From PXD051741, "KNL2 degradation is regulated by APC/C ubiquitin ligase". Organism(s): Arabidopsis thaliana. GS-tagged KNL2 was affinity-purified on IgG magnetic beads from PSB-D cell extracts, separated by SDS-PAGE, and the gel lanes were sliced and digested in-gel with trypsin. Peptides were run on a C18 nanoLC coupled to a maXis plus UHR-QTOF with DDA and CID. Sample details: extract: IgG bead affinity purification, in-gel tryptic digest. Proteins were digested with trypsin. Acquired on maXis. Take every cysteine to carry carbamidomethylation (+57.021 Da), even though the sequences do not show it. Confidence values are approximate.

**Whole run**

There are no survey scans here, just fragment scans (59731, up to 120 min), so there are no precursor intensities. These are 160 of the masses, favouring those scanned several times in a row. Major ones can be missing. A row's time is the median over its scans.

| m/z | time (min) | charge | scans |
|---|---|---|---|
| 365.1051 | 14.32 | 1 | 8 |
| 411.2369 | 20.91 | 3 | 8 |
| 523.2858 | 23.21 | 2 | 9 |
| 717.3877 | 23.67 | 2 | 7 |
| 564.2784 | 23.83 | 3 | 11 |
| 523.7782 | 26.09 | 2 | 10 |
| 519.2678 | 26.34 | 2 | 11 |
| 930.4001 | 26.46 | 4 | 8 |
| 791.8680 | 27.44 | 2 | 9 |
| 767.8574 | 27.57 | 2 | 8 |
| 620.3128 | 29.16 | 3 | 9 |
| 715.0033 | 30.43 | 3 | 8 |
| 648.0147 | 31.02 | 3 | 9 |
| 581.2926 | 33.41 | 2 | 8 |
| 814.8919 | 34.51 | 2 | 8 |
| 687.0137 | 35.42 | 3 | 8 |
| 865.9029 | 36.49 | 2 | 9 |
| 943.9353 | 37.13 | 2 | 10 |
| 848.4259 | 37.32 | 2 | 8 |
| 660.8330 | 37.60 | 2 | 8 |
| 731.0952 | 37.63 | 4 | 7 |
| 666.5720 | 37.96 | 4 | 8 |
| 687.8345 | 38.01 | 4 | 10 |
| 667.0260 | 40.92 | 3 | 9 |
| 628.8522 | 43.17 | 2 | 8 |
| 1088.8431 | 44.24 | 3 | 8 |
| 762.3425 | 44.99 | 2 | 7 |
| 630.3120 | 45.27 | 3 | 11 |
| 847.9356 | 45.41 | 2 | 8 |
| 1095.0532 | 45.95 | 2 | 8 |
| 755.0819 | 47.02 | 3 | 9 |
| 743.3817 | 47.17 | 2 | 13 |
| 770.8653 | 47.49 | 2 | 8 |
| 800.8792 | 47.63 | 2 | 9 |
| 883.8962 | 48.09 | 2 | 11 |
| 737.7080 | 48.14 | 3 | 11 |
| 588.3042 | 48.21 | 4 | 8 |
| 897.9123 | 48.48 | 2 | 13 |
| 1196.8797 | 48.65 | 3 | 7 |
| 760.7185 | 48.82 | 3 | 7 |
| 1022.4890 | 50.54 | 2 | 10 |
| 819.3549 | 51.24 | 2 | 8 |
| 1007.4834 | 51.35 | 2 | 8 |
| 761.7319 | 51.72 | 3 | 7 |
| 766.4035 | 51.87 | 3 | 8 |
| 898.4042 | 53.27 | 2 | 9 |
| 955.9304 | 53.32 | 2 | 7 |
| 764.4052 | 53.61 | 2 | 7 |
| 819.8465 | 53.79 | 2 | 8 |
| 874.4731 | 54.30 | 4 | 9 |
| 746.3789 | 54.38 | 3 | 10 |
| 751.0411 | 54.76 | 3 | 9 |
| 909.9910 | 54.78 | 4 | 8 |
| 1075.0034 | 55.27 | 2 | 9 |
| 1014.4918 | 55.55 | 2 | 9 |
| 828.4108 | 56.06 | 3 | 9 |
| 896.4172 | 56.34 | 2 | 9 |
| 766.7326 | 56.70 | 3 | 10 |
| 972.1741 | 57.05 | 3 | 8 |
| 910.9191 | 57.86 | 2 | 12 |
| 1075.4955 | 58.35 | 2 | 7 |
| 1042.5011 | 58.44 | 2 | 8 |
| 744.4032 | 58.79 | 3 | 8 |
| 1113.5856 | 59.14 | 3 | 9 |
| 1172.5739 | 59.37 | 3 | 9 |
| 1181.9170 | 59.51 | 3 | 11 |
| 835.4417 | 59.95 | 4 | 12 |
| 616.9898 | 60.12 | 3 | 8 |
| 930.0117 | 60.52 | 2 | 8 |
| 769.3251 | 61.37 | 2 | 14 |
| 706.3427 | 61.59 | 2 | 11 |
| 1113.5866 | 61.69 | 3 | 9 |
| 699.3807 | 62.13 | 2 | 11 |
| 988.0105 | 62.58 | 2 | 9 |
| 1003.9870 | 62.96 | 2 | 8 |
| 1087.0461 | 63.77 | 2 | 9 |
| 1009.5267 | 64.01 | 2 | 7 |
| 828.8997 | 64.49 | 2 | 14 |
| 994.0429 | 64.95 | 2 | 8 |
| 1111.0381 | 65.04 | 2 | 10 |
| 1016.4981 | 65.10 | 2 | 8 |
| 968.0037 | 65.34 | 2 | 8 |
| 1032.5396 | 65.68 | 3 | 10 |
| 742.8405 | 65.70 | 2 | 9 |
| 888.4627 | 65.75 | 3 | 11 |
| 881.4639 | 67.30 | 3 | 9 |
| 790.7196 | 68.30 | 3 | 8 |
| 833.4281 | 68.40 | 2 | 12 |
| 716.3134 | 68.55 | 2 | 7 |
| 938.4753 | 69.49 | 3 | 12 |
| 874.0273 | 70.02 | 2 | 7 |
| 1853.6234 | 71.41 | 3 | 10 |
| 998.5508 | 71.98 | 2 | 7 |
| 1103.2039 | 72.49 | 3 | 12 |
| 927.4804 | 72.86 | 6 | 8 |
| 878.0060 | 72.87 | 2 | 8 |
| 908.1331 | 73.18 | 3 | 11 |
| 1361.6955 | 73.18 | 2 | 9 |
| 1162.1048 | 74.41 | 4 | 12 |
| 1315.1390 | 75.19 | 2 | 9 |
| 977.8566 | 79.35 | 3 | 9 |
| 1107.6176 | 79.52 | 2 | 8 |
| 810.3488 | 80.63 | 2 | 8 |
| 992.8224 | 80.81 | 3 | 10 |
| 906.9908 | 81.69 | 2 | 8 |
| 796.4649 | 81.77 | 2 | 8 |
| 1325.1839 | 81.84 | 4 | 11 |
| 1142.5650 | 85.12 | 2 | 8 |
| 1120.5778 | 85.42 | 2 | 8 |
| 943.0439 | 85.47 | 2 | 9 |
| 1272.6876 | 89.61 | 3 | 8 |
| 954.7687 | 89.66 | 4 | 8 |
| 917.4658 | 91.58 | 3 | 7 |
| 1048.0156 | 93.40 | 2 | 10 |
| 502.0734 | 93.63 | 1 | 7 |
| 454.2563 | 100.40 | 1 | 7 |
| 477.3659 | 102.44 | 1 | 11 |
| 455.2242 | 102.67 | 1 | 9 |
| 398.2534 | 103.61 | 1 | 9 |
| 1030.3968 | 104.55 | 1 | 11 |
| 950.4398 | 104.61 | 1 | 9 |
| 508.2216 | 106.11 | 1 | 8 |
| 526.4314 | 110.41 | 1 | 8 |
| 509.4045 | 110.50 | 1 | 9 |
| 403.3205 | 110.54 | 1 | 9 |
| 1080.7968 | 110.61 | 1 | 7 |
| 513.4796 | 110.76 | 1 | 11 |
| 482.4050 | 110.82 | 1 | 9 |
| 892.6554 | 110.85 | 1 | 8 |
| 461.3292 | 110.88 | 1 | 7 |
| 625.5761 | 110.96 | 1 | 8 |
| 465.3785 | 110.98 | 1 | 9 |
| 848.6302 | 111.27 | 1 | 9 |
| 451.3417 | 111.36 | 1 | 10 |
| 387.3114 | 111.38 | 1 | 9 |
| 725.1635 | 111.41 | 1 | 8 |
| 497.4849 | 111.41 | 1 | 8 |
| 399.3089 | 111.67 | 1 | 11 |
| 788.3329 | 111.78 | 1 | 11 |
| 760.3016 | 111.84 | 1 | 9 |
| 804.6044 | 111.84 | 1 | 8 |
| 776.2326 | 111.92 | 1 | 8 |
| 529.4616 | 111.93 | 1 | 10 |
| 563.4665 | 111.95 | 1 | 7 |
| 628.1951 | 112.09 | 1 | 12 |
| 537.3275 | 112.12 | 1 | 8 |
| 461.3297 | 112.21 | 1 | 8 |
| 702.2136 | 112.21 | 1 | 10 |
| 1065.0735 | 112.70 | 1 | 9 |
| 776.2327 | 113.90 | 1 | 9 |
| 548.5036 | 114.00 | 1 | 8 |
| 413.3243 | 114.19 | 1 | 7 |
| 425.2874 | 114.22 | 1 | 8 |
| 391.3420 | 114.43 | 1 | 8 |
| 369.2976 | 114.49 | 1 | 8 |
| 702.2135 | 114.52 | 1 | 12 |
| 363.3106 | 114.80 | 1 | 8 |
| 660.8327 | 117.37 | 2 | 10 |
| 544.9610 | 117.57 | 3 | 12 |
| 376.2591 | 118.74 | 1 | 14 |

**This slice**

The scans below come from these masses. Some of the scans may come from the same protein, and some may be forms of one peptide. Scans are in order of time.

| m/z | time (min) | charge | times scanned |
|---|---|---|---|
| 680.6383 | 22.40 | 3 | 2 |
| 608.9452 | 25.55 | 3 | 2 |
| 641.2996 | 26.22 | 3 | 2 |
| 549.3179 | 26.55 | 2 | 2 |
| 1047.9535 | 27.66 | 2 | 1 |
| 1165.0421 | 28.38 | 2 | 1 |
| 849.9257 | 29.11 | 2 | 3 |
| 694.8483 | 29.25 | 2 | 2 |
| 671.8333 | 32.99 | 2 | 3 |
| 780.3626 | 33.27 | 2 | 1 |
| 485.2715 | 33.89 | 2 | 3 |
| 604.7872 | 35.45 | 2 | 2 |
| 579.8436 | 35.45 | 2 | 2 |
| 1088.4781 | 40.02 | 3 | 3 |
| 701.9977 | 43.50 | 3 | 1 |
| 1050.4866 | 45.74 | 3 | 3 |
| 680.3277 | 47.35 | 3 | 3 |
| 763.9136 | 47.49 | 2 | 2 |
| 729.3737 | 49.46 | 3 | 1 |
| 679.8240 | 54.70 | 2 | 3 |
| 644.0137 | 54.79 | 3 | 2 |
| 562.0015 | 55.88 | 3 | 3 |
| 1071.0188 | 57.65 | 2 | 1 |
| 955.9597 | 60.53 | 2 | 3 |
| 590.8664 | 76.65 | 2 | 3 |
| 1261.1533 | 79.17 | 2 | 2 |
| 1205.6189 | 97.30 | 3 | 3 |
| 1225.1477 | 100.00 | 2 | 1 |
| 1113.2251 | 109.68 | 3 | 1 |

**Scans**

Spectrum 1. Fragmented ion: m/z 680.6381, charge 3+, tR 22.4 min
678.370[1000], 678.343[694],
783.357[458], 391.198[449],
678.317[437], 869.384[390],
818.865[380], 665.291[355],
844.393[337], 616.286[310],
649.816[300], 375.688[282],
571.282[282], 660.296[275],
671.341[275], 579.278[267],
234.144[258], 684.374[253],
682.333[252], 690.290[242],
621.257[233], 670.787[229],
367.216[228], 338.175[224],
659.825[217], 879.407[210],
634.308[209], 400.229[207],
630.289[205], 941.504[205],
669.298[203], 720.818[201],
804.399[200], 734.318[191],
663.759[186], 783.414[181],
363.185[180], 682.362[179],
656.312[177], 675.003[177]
Proposed peptides:
  SSQTAVSDSGEDIKEDSER | good, 90%
From: Transcription factor bHLH140 (BHLH140, Q9M041)
Peak annotations:
| m/z | ion |
|---|---|
| 391.198 | y3 |
| 690.290 | y12²⁺ |
| 783.357 | y14²⁺ |
| 818.865 | y15²⁺ |
| 869.384 | y16²⁺ |

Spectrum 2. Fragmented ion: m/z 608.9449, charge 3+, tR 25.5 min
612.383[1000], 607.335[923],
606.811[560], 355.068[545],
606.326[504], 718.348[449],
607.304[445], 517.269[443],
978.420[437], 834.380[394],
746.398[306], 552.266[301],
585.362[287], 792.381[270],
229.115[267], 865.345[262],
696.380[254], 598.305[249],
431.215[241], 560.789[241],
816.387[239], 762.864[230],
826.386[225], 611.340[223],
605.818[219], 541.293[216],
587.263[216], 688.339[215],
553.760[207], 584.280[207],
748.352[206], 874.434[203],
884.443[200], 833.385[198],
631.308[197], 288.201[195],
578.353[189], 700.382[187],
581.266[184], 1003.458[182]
Proposed peptides:
  KTELLCSCDSNNDIR | good, 90%
From: Transcriptional corepressor LEUNIG_HOMOLOG (LUH, O48847)
Peak annotations:
| m/z | ion |
|---|---|
| 288.201 | y2 |
| 517.269 | y4 |
| 631.308 | y5 |
| 718.348 | y6 |
| 833.385 | y7 |
| 585.362 | b5 |

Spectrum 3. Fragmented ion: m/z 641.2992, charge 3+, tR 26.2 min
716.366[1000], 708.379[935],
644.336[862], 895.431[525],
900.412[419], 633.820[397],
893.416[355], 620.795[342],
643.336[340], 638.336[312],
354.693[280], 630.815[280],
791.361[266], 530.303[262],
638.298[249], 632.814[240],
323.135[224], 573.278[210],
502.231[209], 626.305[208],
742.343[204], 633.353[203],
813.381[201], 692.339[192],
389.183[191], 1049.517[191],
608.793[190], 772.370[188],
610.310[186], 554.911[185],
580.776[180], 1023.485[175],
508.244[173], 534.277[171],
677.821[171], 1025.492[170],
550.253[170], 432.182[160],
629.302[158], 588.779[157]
Proposed peptides:
  QPNPMNSETSQPHLDAR | tentative, 60%
  anything else | tentative, 40%
From: Transcriptional corepressor LEUNIG_HOMOLOG (LUH, O48847), if the peptide is right
Peak annotations:
| m/z | ion |
|---|---|
| 708.379 | y6 |
| 354.693 | y6²⁺ |
| 620.795 | y11²⁺ |
| 677.821 | y12²⁺ |
| 323.135 | b3-NH3 |
| 550.253 | b5-H2O |

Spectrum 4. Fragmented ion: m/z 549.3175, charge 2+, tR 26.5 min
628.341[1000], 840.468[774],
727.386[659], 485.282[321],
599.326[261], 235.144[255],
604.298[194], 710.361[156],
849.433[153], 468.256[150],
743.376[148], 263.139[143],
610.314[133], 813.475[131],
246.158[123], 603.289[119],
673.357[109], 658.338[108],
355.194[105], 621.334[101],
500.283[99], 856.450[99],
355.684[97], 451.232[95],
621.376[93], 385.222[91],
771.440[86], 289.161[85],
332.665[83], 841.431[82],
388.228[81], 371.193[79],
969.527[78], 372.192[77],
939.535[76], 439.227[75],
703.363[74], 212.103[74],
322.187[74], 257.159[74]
Proposed peptides:
  KLIDPIENR | firm, 98%
From: Heat shock 70 kDa protein 16 (HSP70-16, Q9SAB1)
Peak annotations:
| m/z | ion |
|---|---|
| 289.161 | y2 |
| 628.341 | y5 |
| 743.376 | y6 |
| 372.192 | y6²⁺ |
| 856.450 | y7 |
| 969.527 | y8 |

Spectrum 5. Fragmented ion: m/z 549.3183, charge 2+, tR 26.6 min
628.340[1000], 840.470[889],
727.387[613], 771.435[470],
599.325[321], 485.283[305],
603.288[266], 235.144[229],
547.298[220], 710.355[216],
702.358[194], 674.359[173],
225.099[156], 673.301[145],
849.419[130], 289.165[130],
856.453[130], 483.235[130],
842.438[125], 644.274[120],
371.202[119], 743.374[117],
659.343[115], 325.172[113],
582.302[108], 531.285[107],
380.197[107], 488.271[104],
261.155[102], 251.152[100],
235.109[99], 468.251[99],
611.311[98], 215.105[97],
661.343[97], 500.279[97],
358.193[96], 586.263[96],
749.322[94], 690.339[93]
Same precursor as scan 4 and at about the same time. Recurring here: that scan's y2, y5, y6 and y7.
Proposed peptides:
  KLIDPIENR | firm, 99%
From: Heat shock 70 kDa protein 16 (HSP70-16, Q9SAB1)
Peak annotations:
| m/z | ion |
|---|---|
| 289.165 | y2 |
| 531.285 | y4 |
| 628.340 | y5 |
| 743.374 | y6 |
| 856.453 | y7 |
| 611.311 | y5-NH3 |

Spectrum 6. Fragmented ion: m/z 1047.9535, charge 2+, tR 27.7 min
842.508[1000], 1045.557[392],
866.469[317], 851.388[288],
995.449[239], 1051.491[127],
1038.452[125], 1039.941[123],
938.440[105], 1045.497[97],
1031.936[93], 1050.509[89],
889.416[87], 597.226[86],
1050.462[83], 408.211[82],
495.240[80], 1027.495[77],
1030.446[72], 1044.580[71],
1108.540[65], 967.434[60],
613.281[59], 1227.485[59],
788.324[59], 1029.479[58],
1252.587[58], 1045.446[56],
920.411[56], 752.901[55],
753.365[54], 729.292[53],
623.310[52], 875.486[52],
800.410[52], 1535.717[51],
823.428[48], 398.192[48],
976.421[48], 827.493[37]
Proposed peptides:
  DGQQNANDGSIGSPMQSSSSK | good, 90%
From: Transcriptional corepressor LEUNIG_HOMOLOG (LUH, O48847)
Peak annotations:
| m/z | ion |
|---|---|
| 408.211 | y4 |
| 495.240 | y5 |
| 623.310 | y6 |
| 851.388 | y8 |
| 938.440 | y9 |
| 995.449 | y10 |
| 1108.540 | y11 |
| 1252.587 | y13 |
| 920.411 | y9-H2O |
| 597.226 | b6-NH3 |
| 1227.485 | b13-NH3 |

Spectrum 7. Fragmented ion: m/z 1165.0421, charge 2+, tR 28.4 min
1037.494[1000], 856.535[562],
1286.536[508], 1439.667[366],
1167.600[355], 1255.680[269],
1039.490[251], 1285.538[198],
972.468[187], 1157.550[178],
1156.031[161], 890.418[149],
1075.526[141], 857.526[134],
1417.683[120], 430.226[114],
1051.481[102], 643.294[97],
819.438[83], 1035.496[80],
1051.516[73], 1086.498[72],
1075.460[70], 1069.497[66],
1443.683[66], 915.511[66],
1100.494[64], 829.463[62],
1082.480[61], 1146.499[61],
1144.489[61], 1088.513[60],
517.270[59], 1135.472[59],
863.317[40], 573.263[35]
Proposed peptides:
  STIEETQTPANANPETQSPDAK | good, 90%
From: Large ribosomal subunit protein mL102 (rPPR5) (At2g37230, Q9ZUU3)
Peak annotations:
| m/z | ion |
|---|---|
| 430.226 | y4 |
| 517.270 | y5 |
| 972.468 | y9 |
| 1086.498 | y10 |
| 1157.550 | y11 |
| 1439.667 | y14 |
| 890.418 | b8 |
| 1069.497 | y10-NH3 |
| 643.294 | b6-H2O |
| 1156.031 | prec-H2O²⁺ |

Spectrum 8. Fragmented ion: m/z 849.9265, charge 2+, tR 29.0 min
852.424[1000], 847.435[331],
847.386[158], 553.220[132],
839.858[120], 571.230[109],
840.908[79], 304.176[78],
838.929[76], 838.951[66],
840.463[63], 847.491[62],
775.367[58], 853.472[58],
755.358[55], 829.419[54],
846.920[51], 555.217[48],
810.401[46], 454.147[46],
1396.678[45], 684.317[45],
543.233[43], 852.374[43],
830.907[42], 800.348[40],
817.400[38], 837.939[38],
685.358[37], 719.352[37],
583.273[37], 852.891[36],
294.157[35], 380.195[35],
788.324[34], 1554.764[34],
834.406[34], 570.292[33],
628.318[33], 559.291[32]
Proposed peptides:
  FRPNSTQLATSSFDK | good, 90%
From: Transcriptional corepressor LEUNIG_HOMOLOG (LUH, O48847)
Peak annotations:
| m/z | ion |
|---|---|
| 583.273 | y5 |
| 684.317 | y6 |
| 755.358 | y7 |
| 304.176 | b2 |
| 719.352 | b13²⁺ |
| 840.908 | prec-H2O²⁺ |

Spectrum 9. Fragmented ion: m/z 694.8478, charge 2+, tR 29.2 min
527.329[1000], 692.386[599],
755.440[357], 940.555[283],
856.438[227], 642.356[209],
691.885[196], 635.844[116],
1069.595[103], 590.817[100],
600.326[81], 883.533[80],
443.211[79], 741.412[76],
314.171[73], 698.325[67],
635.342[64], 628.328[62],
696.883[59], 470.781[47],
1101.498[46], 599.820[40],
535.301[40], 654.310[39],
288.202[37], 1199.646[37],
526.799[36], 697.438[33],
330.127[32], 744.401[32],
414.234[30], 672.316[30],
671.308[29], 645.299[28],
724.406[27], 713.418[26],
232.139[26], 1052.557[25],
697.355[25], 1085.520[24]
Proposed peptides:
  FREPDVQNDLR | good, 90%
From: Heat shock 70 kDa protein 16 (HSP70-16, Q9SAB1)
Peak annotations:
| m/z | ion |
|---|---|
| 288.202 | y2 |
| 744.401 | y6 |
| 1085.520 | y9 |
| 645.299 | b5 |
| 1101.498 | b9 |

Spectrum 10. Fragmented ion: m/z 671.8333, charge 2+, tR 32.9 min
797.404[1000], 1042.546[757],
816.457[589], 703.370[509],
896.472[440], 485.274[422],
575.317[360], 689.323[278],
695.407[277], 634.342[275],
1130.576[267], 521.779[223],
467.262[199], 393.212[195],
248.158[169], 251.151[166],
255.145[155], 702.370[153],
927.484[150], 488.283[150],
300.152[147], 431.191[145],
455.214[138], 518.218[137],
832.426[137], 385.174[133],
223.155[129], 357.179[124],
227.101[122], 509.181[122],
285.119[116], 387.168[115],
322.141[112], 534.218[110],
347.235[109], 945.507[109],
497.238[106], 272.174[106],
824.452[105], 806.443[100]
Proposed peptides:
  DANPELQSAEIR | firm, 99%
From: Heat shock 70 kDa protein 16 (HSP70-16, Q9SAB1)
Peak annotations:
| m/z | ion |
|---|---|
| 488.283 | y4 |
| 575.317 | y5 |
| 703.370 | y6 |
| 816.457 | y7 |
| 945.507 | y8 |
| 1042.546 | y9 |
| 521.779 | y9²⁺ |
| 927.484 | y8-H2O |

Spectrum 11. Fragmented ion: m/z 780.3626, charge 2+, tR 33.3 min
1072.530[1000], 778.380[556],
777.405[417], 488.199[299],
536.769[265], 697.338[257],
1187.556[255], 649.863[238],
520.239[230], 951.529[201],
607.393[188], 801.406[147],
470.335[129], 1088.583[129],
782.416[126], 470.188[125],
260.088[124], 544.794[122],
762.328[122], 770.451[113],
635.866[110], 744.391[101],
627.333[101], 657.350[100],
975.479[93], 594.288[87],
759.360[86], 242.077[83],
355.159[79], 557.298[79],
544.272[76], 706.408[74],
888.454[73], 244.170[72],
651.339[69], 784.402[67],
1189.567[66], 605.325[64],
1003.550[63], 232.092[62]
Proposed peptides:
  DGSLDPSSGSIGNEPK | firm, 99%
From: Heat shock 70 kDa protein 16 (HSP70-16, Q9SAB1)
Peak annotations:
| m/z | ion |
|---|---|
| 244.170 | y2 |
| 544.272 | y5 |
| 657.350 | y6 |
| 744.391 | y7 |
| 801.406 | y8 |
| 888.454 | y9 |
| 975.479 | y10 |
| 1072.530 | y11 |
| 536.769 | y11²⁺ |
| 1187.556 | y12 |
| 594.288 | y12²⁺ |
| 260.088 | b3 |
| 488.199 | b5 |
| 242.077 | b3-H2O |
| 355.159 | b4-H2O |
| 470.188 | b5-H2O |
| 232.092 | a3 |
Probably mixed in: RILEINPDHPIIK (2+), giving y4 470.335, y5 607.393, b8 951.529, b9 1088.583

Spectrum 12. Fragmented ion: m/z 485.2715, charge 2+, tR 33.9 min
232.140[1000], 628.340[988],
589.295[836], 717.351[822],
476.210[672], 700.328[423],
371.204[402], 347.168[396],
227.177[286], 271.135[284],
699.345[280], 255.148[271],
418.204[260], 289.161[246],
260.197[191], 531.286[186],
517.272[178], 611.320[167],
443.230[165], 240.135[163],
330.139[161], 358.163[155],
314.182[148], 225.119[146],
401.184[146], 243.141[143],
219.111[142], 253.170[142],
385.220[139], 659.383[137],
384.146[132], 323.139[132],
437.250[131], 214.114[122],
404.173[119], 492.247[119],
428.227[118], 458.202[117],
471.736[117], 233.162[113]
Against scan 5, the neutral mass is about 128.09 Da lighter. Recurring here: scan 5's y2, y4 and y5.
Proposed peptides:
  LIDPIENR | good, 85%
  anything else | speculative, 15%
From: Heat shock 70 kDa protein 16 (HSP70-16, Q9SAB1)
Peak annotations:
| m/z | ion |
|---|---|
| 289.161 | y2 |
| 418.204 | y3 |
| 531.286 | y4 |
| 628.340 | y5 |
| 227.177 | b2 |
| 611.320 | y5-NH3 |

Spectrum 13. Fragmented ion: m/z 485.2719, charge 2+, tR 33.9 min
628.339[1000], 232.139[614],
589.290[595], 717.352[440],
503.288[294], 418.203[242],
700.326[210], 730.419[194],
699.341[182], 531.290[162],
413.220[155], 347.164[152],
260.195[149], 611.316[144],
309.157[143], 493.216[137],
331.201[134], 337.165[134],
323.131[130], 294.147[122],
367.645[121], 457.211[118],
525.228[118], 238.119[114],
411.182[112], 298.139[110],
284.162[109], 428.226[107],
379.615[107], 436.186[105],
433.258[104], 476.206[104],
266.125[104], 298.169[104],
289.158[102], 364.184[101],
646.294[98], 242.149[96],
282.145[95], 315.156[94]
Same precursor as scan 12 and at about the same time. Recurring here: that scan's y2, y3, y4 and y5.
Proposed peptides:
  LIDPIENR | fair, 75%
  anything else | speculative, 25%
From: Heat shock 70 kDa protein 16 (HSP70-16, Q9SAB1), if the peptide is right
Peak annotations:
| m/z | ion |
|---|---|
| 289.158 | y2 |
| 418.203 | y3 |
| 531.290 | y4 |
| 628.339 | y5 |
| 611.316 | y5-NH3 |

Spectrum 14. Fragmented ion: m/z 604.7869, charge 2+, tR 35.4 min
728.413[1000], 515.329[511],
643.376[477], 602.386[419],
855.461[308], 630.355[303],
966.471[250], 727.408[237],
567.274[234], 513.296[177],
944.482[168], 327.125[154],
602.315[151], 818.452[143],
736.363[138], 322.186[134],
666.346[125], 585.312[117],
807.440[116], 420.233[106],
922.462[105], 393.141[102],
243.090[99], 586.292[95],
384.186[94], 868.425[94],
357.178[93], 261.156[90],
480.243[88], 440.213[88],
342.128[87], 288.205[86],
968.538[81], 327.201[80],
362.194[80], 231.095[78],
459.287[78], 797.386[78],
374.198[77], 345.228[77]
Proposed peptides:
  ENPAMVSFGEK | good, 90%
From: Heat shock 70 kDa protein 16 (HSP70-16, Q9SAB1)
Peak annotations:
| m/z | ion |
|---|---|
| 480.243 | y4 |
| 567.274 | y5 |
| 666.346 | y6 |
| 797.386 | y7 |
| 868.425 | y8 |

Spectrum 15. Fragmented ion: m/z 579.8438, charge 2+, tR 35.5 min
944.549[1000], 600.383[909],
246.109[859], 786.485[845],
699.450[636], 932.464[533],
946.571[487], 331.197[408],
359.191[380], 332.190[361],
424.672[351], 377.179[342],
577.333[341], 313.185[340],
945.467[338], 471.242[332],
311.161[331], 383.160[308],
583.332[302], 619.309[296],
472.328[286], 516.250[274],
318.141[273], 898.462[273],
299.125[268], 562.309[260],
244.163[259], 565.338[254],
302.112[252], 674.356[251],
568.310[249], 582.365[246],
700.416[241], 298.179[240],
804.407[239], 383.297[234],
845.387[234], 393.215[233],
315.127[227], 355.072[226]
Proposed peptides:
  LTGTSVQILAR | good, 85%
  anything else | speculative, 15%
From: RNA-binding KH domain-containing protein RCF3 (RCF3, Q8W4B1)
Peak annotations:
| m/z | ion |
|---|---|
| 472.328 | y4 |
| 600.383 | y5 |
| 699.450 | y6 |
| 786.485 | y7 |
| 944.549 | y9 |
| 244.163 | a3 |
| 246.109 | internal GTS |

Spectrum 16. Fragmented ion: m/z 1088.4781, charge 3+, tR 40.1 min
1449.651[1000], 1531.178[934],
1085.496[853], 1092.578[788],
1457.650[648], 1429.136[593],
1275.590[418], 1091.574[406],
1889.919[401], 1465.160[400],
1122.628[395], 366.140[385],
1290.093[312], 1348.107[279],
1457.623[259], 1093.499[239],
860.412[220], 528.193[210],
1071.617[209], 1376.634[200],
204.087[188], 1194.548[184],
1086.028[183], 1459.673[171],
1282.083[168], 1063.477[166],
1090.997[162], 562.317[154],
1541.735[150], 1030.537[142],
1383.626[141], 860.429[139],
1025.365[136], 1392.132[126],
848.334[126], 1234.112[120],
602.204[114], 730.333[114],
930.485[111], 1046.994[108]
Proposed peptides: no confident match

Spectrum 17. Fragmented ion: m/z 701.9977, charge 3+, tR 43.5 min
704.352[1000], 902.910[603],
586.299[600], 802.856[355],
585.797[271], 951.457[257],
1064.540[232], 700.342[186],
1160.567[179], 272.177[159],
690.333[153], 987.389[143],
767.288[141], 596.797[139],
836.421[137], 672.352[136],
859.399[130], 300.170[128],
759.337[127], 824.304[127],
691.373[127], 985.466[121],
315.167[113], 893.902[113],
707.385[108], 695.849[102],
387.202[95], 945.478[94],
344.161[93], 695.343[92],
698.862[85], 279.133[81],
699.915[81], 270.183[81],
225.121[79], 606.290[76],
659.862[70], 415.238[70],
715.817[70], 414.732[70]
Proposed peptides:
  LWSLSSGDCIHELSNSGNK | good, 90%
From: Transcriptional corepressor LEUNIG_HOMOLOG (LUH, O48847)
Peak annotations:
| m/z | ion |
|---|---|
| 606.290 | y6 |
| 985.466 | y9 |
| 715.817 | y13²⁺ |
| 759.337 | y14²⁺ |
| 802.856 | y15²⁺ |
| 859.399 | y16²⁺ |
| 902.910 | y17²⁺ |
| 300.170 | b2 |
| 387.202 | b3 |
| 893.902 | b16²⁺ |
| 272.177 | a2 |
| 315.167 | internal LSN |

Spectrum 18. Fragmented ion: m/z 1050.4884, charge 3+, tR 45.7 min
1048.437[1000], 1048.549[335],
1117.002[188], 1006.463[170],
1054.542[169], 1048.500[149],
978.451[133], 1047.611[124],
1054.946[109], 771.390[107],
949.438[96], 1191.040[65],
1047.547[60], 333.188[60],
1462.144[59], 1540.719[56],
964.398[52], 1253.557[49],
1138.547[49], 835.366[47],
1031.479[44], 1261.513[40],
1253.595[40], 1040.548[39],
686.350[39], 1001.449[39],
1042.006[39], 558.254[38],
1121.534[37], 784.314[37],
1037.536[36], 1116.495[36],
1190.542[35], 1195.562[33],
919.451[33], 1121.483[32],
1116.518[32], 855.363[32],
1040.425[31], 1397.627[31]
Proposed peptides:
  ILESEAQFGYGGPPPEEEEDYGGVRPGGGR | tentative, 60%
  anything else | tentative, 40%
From: RNA-binding KH domain-containing protein RCF3 (RCF3, Q8W4B1), if the peptide is right
Peak annotations:
| m/z | ion |
|---|---|
| 949.438 | y18²⁺ |
| 1006.463 | y20²⁺ |
| 1116.495 | y22²⁺ |
| 1397.627 | y27²⁺ |
| 1462.144 | y28²⁺ |
| 771.390 | b7 |
| 1138.547 | b10 |
| 1195.562 | b11 |

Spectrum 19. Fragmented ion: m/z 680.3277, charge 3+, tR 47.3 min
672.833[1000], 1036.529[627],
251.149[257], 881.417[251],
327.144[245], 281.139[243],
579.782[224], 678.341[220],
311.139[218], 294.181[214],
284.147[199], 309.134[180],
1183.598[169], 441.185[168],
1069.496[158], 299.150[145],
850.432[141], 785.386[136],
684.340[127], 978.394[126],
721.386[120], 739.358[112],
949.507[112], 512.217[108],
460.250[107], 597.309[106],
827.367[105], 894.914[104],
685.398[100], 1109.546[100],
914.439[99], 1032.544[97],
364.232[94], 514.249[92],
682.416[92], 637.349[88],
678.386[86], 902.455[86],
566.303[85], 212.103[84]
Proposed peptides:
  HLICIEDPFETSHDLGR | firm, 99%
From: UTP:RNA uridylyltransferase 1 (URT1, O64642)
Peak annotations:
| m/z | ion |
|---|---|
| 460.250 | y4 |
| 597.309 | y5 |
| 684.340 | y6 |
| 785.386 | y7 |
| 914.439 | y8 |
| 579.782 | y10²⁺ |
| 894.914 | y15²⁺ |
| 251.149 | b2 |
| 364.232 | b3 |
| 637.349 | b5 |
| 881.417 | b7 |

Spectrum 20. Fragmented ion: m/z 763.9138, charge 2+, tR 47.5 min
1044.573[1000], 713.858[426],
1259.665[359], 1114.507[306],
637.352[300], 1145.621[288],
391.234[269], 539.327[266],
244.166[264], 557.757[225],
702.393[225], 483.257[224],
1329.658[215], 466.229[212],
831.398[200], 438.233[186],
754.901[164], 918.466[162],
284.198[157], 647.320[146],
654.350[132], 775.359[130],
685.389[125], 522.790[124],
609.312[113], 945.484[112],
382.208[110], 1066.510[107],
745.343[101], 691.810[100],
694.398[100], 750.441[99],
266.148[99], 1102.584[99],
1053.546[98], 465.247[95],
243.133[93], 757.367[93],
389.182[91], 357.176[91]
Proposed peptides:
  GPINTPSNELLFPK | good, 90%
From: Heat shock 70 kDa protein 16 (HSP70-16, Q9SAB1)
Peak annotations:
| m/z | ion |
|---|---|
| 244.166 | y2 |
| 391.234 | y3 |
| 1044.573 | y9 |
| 522.790 | y9²⁺ |
| 1145.621 | y10 |
| 1259.665 | y11 |
| 382.208 | b4 |
| 483.257 | b5 |
| 465.247 | b5-H2O |
| 466.229 | b5-NH3 |
| 243.133 | internal EL |
| 357.176 | internal NEL |
| 654.350 | internal PSNELL |

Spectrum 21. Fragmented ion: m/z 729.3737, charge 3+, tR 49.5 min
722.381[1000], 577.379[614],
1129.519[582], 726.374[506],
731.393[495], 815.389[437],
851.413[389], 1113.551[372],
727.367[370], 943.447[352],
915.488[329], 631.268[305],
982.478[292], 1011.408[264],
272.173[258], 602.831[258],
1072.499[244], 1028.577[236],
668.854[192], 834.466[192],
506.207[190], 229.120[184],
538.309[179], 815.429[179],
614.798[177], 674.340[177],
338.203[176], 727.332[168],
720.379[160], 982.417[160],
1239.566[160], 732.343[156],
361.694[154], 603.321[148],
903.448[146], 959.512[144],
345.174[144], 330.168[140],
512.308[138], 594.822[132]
Proposed peptides:
  RPPILPCLQEMEPTYSVR | good, 90%
From: UTP:RNA uridylyltransferase 1 (URT1, O64642)
Peak annotations:
| m/z | ion |
|---|---|
| 722.381 | y6 |
| 361.694 | y6²⁺ |
| 851.413 | y7 |
| 982.478 | y8 |
| 1239.566 | y10 |
| 577.379 | b5 |
| 834.466 | b7 |
| 538.309 | b9²⁺ |
| 602.831 | b10²⁺ |

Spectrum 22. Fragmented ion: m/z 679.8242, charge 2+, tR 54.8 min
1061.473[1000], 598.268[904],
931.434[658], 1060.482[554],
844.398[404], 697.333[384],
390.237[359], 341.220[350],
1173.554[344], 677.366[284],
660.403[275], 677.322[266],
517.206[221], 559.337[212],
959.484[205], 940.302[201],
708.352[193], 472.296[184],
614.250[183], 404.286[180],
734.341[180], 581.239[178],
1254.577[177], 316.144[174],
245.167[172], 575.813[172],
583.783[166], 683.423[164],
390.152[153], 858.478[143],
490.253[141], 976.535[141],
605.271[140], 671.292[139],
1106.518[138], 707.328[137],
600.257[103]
Proposed peptides:
  NALESFVYEMR | firm, 99%
From: Heat shock 70 kDa protein 16 (HSP70-16, Q9SAB1)
Peak annotations:
| m/z | ion |
|---|---|
| 598.268 | y4 |
| 697.333 | y5 |
| 844.398 | y6 |
| 931.434 | y7 |
| 1060.482 | y8 |
| 1173.554 | y9 |
| 581.239 | y4-NH3 |

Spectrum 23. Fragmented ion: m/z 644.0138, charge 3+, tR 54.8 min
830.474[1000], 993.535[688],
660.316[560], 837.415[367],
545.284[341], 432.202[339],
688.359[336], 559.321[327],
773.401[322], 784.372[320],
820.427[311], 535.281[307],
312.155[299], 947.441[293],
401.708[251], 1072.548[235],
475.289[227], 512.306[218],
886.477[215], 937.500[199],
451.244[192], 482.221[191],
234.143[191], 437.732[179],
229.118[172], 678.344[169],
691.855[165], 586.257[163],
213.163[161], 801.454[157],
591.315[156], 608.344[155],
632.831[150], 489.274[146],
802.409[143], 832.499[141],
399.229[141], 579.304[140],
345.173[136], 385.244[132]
Proposed peptides:
  QLPVDPSTVYGQGILQSK | tentative, 60%
  anything else | tentative, 40%
From: Transcriptional corepressor LEUNIG_HOMOLOG (LUH, O48847), if the peptide is right
Peak annotations:
| m/z | ion |
|---|---|
| 234.143 | y2 |
| 475.289 | y4 |
| 830.474 | y8 |
| 993.535 | y9 |
| 937.500 | b9 |
| 345.173 | y3-NH3 |
| 820.427 | b8-H2O |
| 312.155 | internal PVD |

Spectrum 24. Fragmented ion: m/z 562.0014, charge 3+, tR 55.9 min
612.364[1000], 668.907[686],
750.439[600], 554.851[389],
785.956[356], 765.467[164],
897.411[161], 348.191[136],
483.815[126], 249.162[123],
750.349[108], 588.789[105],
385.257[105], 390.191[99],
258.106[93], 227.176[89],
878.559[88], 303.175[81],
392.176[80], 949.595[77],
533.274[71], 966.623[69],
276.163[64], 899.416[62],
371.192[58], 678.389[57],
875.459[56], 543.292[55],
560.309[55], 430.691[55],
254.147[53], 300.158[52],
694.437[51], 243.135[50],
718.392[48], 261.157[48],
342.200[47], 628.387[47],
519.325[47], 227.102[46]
Proposed peptides:
  LAYLDAAAIAGLRPLR | firm, 99%
From: Heat shock 70 kDa protein 16 (HSP70-16, Q9SAB1)
Peak annotations:
| m/z | ion |
|---|---|
| 385.257 | y3 |
| 966.623 | y9 |
| 483.815 | y9²⁺ |
| 554.851 | y11²⁺ |
| 612.364 | y12²⁺ |
| 668.907 | y13²⁺ |
| 750.439 | y14²⁺ |
| 785.956 | y15²⁺ |
| 348.191 | b3 |
| 694.437 | y6-NH3 |
| 765.467 | y7-NH3 |
| 878.559 | y8-NH3 |
| 949.595 | y9-NH3 |
| 300.158 | internal LDA |
| 371.192 | internal LDAA |

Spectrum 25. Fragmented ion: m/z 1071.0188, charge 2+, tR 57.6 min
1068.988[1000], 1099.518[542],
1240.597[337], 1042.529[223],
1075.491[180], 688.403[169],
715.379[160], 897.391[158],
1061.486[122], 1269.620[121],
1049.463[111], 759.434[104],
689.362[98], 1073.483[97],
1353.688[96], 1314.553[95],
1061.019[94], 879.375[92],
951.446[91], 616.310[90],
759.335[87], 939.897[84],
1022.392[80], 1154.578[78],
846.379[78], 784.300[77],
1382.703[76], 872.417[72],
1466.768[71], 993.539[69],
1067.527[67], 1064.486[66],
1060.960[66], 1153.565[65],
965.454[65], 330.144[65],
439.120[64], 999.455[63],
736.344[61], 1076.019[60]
Proposed peptides:
  TPVSDCVIGIPSYFTNSQR | tentative, 60%
  anything else | tentative, 40%
From: Heat shock 70 kDa protein 16 (HSP70-16, Q9SAB1), if the peptide is right
Peak annotations:
| m/z | ion |
|---|---|
| 1099.518 | y9 |
| 1269.620 | y11 |
| 1382.703 | y12 |
| 759.335 | b7 |
| 872.417 | b8 |
| 1042.529 | b10 |
| 330.144 | internal NSQ |

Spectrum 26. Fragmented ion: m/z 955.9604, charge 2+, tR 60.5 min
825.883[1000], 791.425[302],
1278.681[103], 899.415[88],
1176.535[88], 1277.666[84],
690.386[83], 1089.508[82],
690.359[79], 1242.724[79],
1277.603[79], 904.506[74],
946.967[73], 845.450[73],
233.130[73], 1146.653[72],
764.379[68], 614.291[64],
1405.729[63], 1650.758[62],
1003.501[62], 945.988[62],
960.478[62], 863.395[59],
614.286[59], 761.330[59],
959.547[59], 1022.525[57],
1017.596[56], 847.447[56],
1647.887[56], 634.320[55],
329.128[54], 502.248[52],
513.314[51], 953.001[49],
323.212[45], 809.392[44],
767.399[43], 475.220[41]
Proposed peptides:
  LFPFETSEDSDGGIQIR | good, 90%
From: Heat shock 70 kDa protein 16 (HSP70-16, Q9SAB1)
Peak annotations:
| m/z | ion |
|---|---|
| 845.450 | y8 |
| 960.478 | y9 |
| 1089.508 | y10 |
| 1176.535 | y11 |
| 1277.603 | y12 |
| 1650.758 | y15 |
| 825.883 | y15²⁺ |
| 899.415 | y16²⁺ |
| 634.320 | b5 |
| 946.967 | prec-H2O²⁺ |
| 475.220 | internal PFET |

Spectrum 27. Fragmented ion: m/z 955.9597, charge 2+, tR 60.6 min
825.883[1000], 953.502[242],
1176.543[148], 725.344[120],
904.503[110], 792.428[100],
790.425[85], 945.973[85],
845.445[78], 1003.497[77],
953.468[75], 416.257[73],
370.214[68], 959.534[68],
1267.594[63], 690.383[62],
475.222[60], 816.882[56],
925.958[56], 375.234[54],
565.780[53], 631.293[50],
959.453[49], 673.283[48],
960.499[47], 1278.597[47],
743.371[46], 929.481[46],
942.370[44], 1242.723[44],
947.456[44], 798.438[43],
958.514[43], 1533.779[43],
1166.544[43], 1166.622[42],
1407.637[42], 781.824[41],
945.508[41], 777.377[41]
Same precursor as scan 26 and at about the same time. The peaks in common include that scan's y8, y11 and y15²⁺.
Proposed peptides:
  LFPFETSEDSDGGIQIR | good, 90%
From: Heat shock 70 kDa protein 16 (HSP70-16, Q9SAB1)
Peak annotations:
| m/z | ion |
|---|---|
| 416.257 | y3 |
| 845.445 | y8 |
| 1176.543 | y11 |
| 825.883 | y15²⁺ |
| 816.882 | y15-H2O²⁺ |
| 947.456 | prec-NH3²⁺ |
| 475.222 | internal PFET |

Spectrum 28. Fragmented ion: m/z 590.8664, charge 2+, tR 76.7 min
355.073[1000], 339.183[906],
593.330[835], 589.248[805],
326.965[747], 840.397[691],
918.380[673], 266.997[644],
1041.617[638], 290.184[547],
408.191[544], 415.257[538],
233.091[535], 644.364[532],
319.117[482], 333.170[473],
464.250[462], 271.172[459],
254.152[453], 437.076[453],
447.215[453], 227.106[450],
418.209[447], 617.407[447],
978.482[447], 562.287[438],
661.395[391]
Proposed peptides: none found

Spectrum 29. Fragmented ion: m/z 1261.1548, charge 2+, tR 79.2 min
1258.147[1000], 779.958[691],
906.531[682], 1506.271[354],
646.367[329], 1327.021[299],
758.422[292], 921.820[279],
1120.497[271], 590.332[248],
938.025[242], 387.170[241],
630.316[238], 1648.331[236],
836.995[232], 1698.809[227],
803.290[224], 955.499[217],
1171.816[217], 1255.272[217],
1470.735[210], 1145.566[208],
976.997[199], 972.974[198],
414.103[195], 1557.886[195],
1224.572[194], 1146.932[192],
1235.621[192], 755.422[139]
Proposed peptides:
  LLTALNECTEWGQVFILDALSK | tentative, 60%
  anything else | tentative, 40%
From: Beta-adaptin-like protein B (BETAB-AD, Q9SUS3), if the peptide is right
Peak annotations:
| m/z | ion |
|---|---|
| 646.367 | y6 |
| 906.531 | y8 |
| 755.422 | b7 |
| 1145.566 | b10 |

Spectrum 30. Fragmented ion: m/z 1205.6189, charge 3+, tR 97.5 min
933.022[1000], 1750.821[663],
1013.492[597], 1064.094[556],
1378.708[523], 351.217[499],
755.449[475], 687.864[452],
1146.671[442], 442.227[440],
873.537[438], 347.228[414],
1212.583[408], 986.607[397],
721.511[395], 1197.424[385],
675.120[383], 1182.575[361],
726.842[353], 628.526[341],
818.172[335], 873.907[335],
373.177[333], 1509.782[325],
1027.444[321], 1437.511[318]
Proposed peptides:
  IDNADELLESFLENFPEEPAQVQLQLLTATVK | tentative, 60%
  anything else | tentative, 40%
From: Beta-adaptin-like protein B (BETAB-AD, Q9SUS3) (or a close relative), if the peptide is right
Peak annotations:
| m/z | ion |
|---|---|
| 347.228 | y3 |
| 873.537 | y8 |
| 986.607 | y9 |
| 755.449 | y14²⁺ |
| 933.022 | y17²⁺ |
| 1013.492 | b9 |
| 1750.821 | b15 |

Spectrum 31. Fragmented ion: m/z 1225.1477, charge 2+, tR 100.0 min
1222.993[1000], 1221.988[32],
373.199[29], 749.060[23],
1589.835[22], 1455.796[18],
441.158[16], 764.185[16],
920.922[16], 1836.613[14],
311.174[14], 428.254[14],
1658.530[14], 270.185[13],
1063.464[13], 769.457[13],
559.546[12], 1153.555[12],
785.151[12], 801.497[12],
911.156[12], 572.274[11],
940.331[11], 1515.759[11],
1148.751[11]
Proposed peptides: unassigned

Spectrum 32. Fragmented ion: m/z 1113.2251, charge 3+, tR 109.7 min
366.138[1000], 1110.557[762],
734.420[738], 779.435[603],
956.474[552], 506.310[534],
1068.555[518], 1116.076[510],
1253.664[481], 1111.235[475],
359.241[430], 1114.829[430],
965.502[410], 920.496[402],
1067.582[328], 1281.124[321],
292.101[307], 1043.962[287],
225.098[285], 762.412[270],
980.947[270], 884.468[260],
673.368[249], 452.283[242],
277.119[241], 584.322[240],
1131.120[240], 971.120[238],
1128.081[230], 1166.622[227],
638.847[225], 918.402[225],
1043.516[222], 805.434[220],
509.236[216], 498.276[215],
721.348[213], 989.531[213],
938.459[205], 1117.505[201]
Proposed peptides:
  VSPDPVAIDAPGGFLFEWWSVFWDIFIAR | good, 90%
From: Transcriptional corepressor LEUNIG_HOMOLOG (LUH, O48847)
Peak annotations:
| m/z | ion |
|---|---|
| 359.241 | y3 |
| 506.310 | y4 |
| 734.420 | y6 |
| 920.496 | y7 |
| 1067.582 | y8 |
| 1166.622 | y9 |
| 1253.664 | y10 |
| 779.435 | b8 |
| 965.502 | b10 |

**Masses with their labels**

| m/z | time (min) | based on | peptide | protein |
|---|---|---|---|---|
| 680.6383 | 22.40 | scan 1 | SSQTAVSDSGEDIKEDSER | BHLH140 |
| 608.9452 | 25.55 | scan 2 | KTELLCSCDSNNDIR | LUH |
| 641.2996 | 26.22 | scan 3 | QPNPMNSETSQPHLDAR (uncertain) | LUH, if the peptide is right |
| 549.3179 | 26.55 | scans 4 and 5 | KLIDPIENR | HSP70-16 |
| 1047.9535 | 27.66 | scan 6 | DGQQNANDGSIGSPMQSSSSK | LUH |
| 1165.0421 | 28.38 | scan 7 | STIEETQTPANANPETQSPDAK | At2g37230 |
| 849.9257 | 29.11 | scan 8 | FRPNSTQLATSSFDK | LUH |
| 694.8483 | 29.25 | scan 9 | FREPDVQNDLR | HSP70-16 |
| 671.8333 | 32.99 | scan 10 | DANPELQSAEIR | HSP70-16 |
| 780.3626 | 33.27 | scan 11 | DGSLDPSSGSIGNEPK | HSP70-16 |
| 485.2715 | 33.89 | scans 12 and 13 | LIDPIENR | HSP70-16 |
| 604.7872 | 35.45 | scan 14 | ENPAMVSFGEK | HSP70-16 |
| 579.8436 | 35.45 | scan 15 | LTGTSVQILAR | RCF3 |
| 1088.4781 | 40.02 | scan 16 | not assigned | - |
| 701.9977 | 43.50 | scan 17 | LWSLSSGDCIHELSNSGNK | LUH |
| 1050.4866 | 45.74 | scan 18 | ILESEAQFGYGGPPPEEEEDYGGVRPGGGR (uncertain) | RCF3, if the peptide is right |
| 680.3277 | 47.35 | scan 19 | HLICIEDPFETSHDLGR | URT1 |
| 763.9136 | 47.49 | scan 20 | GPINTPSNELLFPK | HSP70-16 |
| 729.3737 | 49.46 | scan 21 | RPPILPCLQEMEPTYSVR | URT1 |
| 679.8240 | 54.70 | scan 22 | NALESFVYEMR | HSP70-16 |
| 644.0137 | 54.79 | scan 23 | QLPVDPSTVYGQGILQSK (uncertain) | LUH, if the peptide is right |
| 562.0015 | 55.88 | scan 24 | LAYLDAAAIAGLRPLR | HSP70-16 |
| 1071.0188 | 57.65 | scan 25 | TPVSDCVIGIPSYFTNSQR (uncertain) | HSP70-16, if the peptide is right |
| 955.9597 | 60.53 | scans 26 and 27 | LFPFETSEDSDGGIQIR | HSP70-16 |
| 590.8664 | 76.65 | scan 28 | not assigned | - |
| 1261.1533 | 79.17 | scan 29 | LLTALNECTEWGQVFILDALSK (uncertain) | BETAB-AD, if the peptide is right |
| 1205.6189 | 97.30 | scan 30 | IDNADELLESFLENFPEEPAQVQLQLLTATVK (uncertain) | BETAB-AD (or a close relative), if the peptide is right |
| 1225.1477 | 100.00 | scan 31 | not assigned | - |
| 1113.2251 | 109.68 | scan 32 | VSPDPVAIDAPGGFLFEWWSVFWDIFIAR | LUH |

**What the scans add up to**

- Scans 2, 6, 8, 17 and 32: 5 peptides of Transcriptional corepressor LEUNIG_HOMOLOG (LUH, O48847). These scans cover residues 38-66, 327-347, 560-574, 607-621 and 702-720 of its 787 residues. Scans 3 and 23 may belong here too.
- Scans 4, 5, 9, 10, 11, 12, 14, 20, 22, 24, 26 and 27: 10 peptides of Heat shock 70 kDa protein 16 (HSP70-16, Q9SAB1). These scans cover residues 34-44, 75-102, 154-169, 407-420, 521-536, 583-593, 644-652 and 712-723 of its 763 residues. Scans 13 and 25 may belong here too.
- Scans 19 and 21: 2 peptides of UTP:RNA uridylyltransferase 1 (URT1, O64642). These scans cover residues 613-630 and 702-718 of its 764 residues.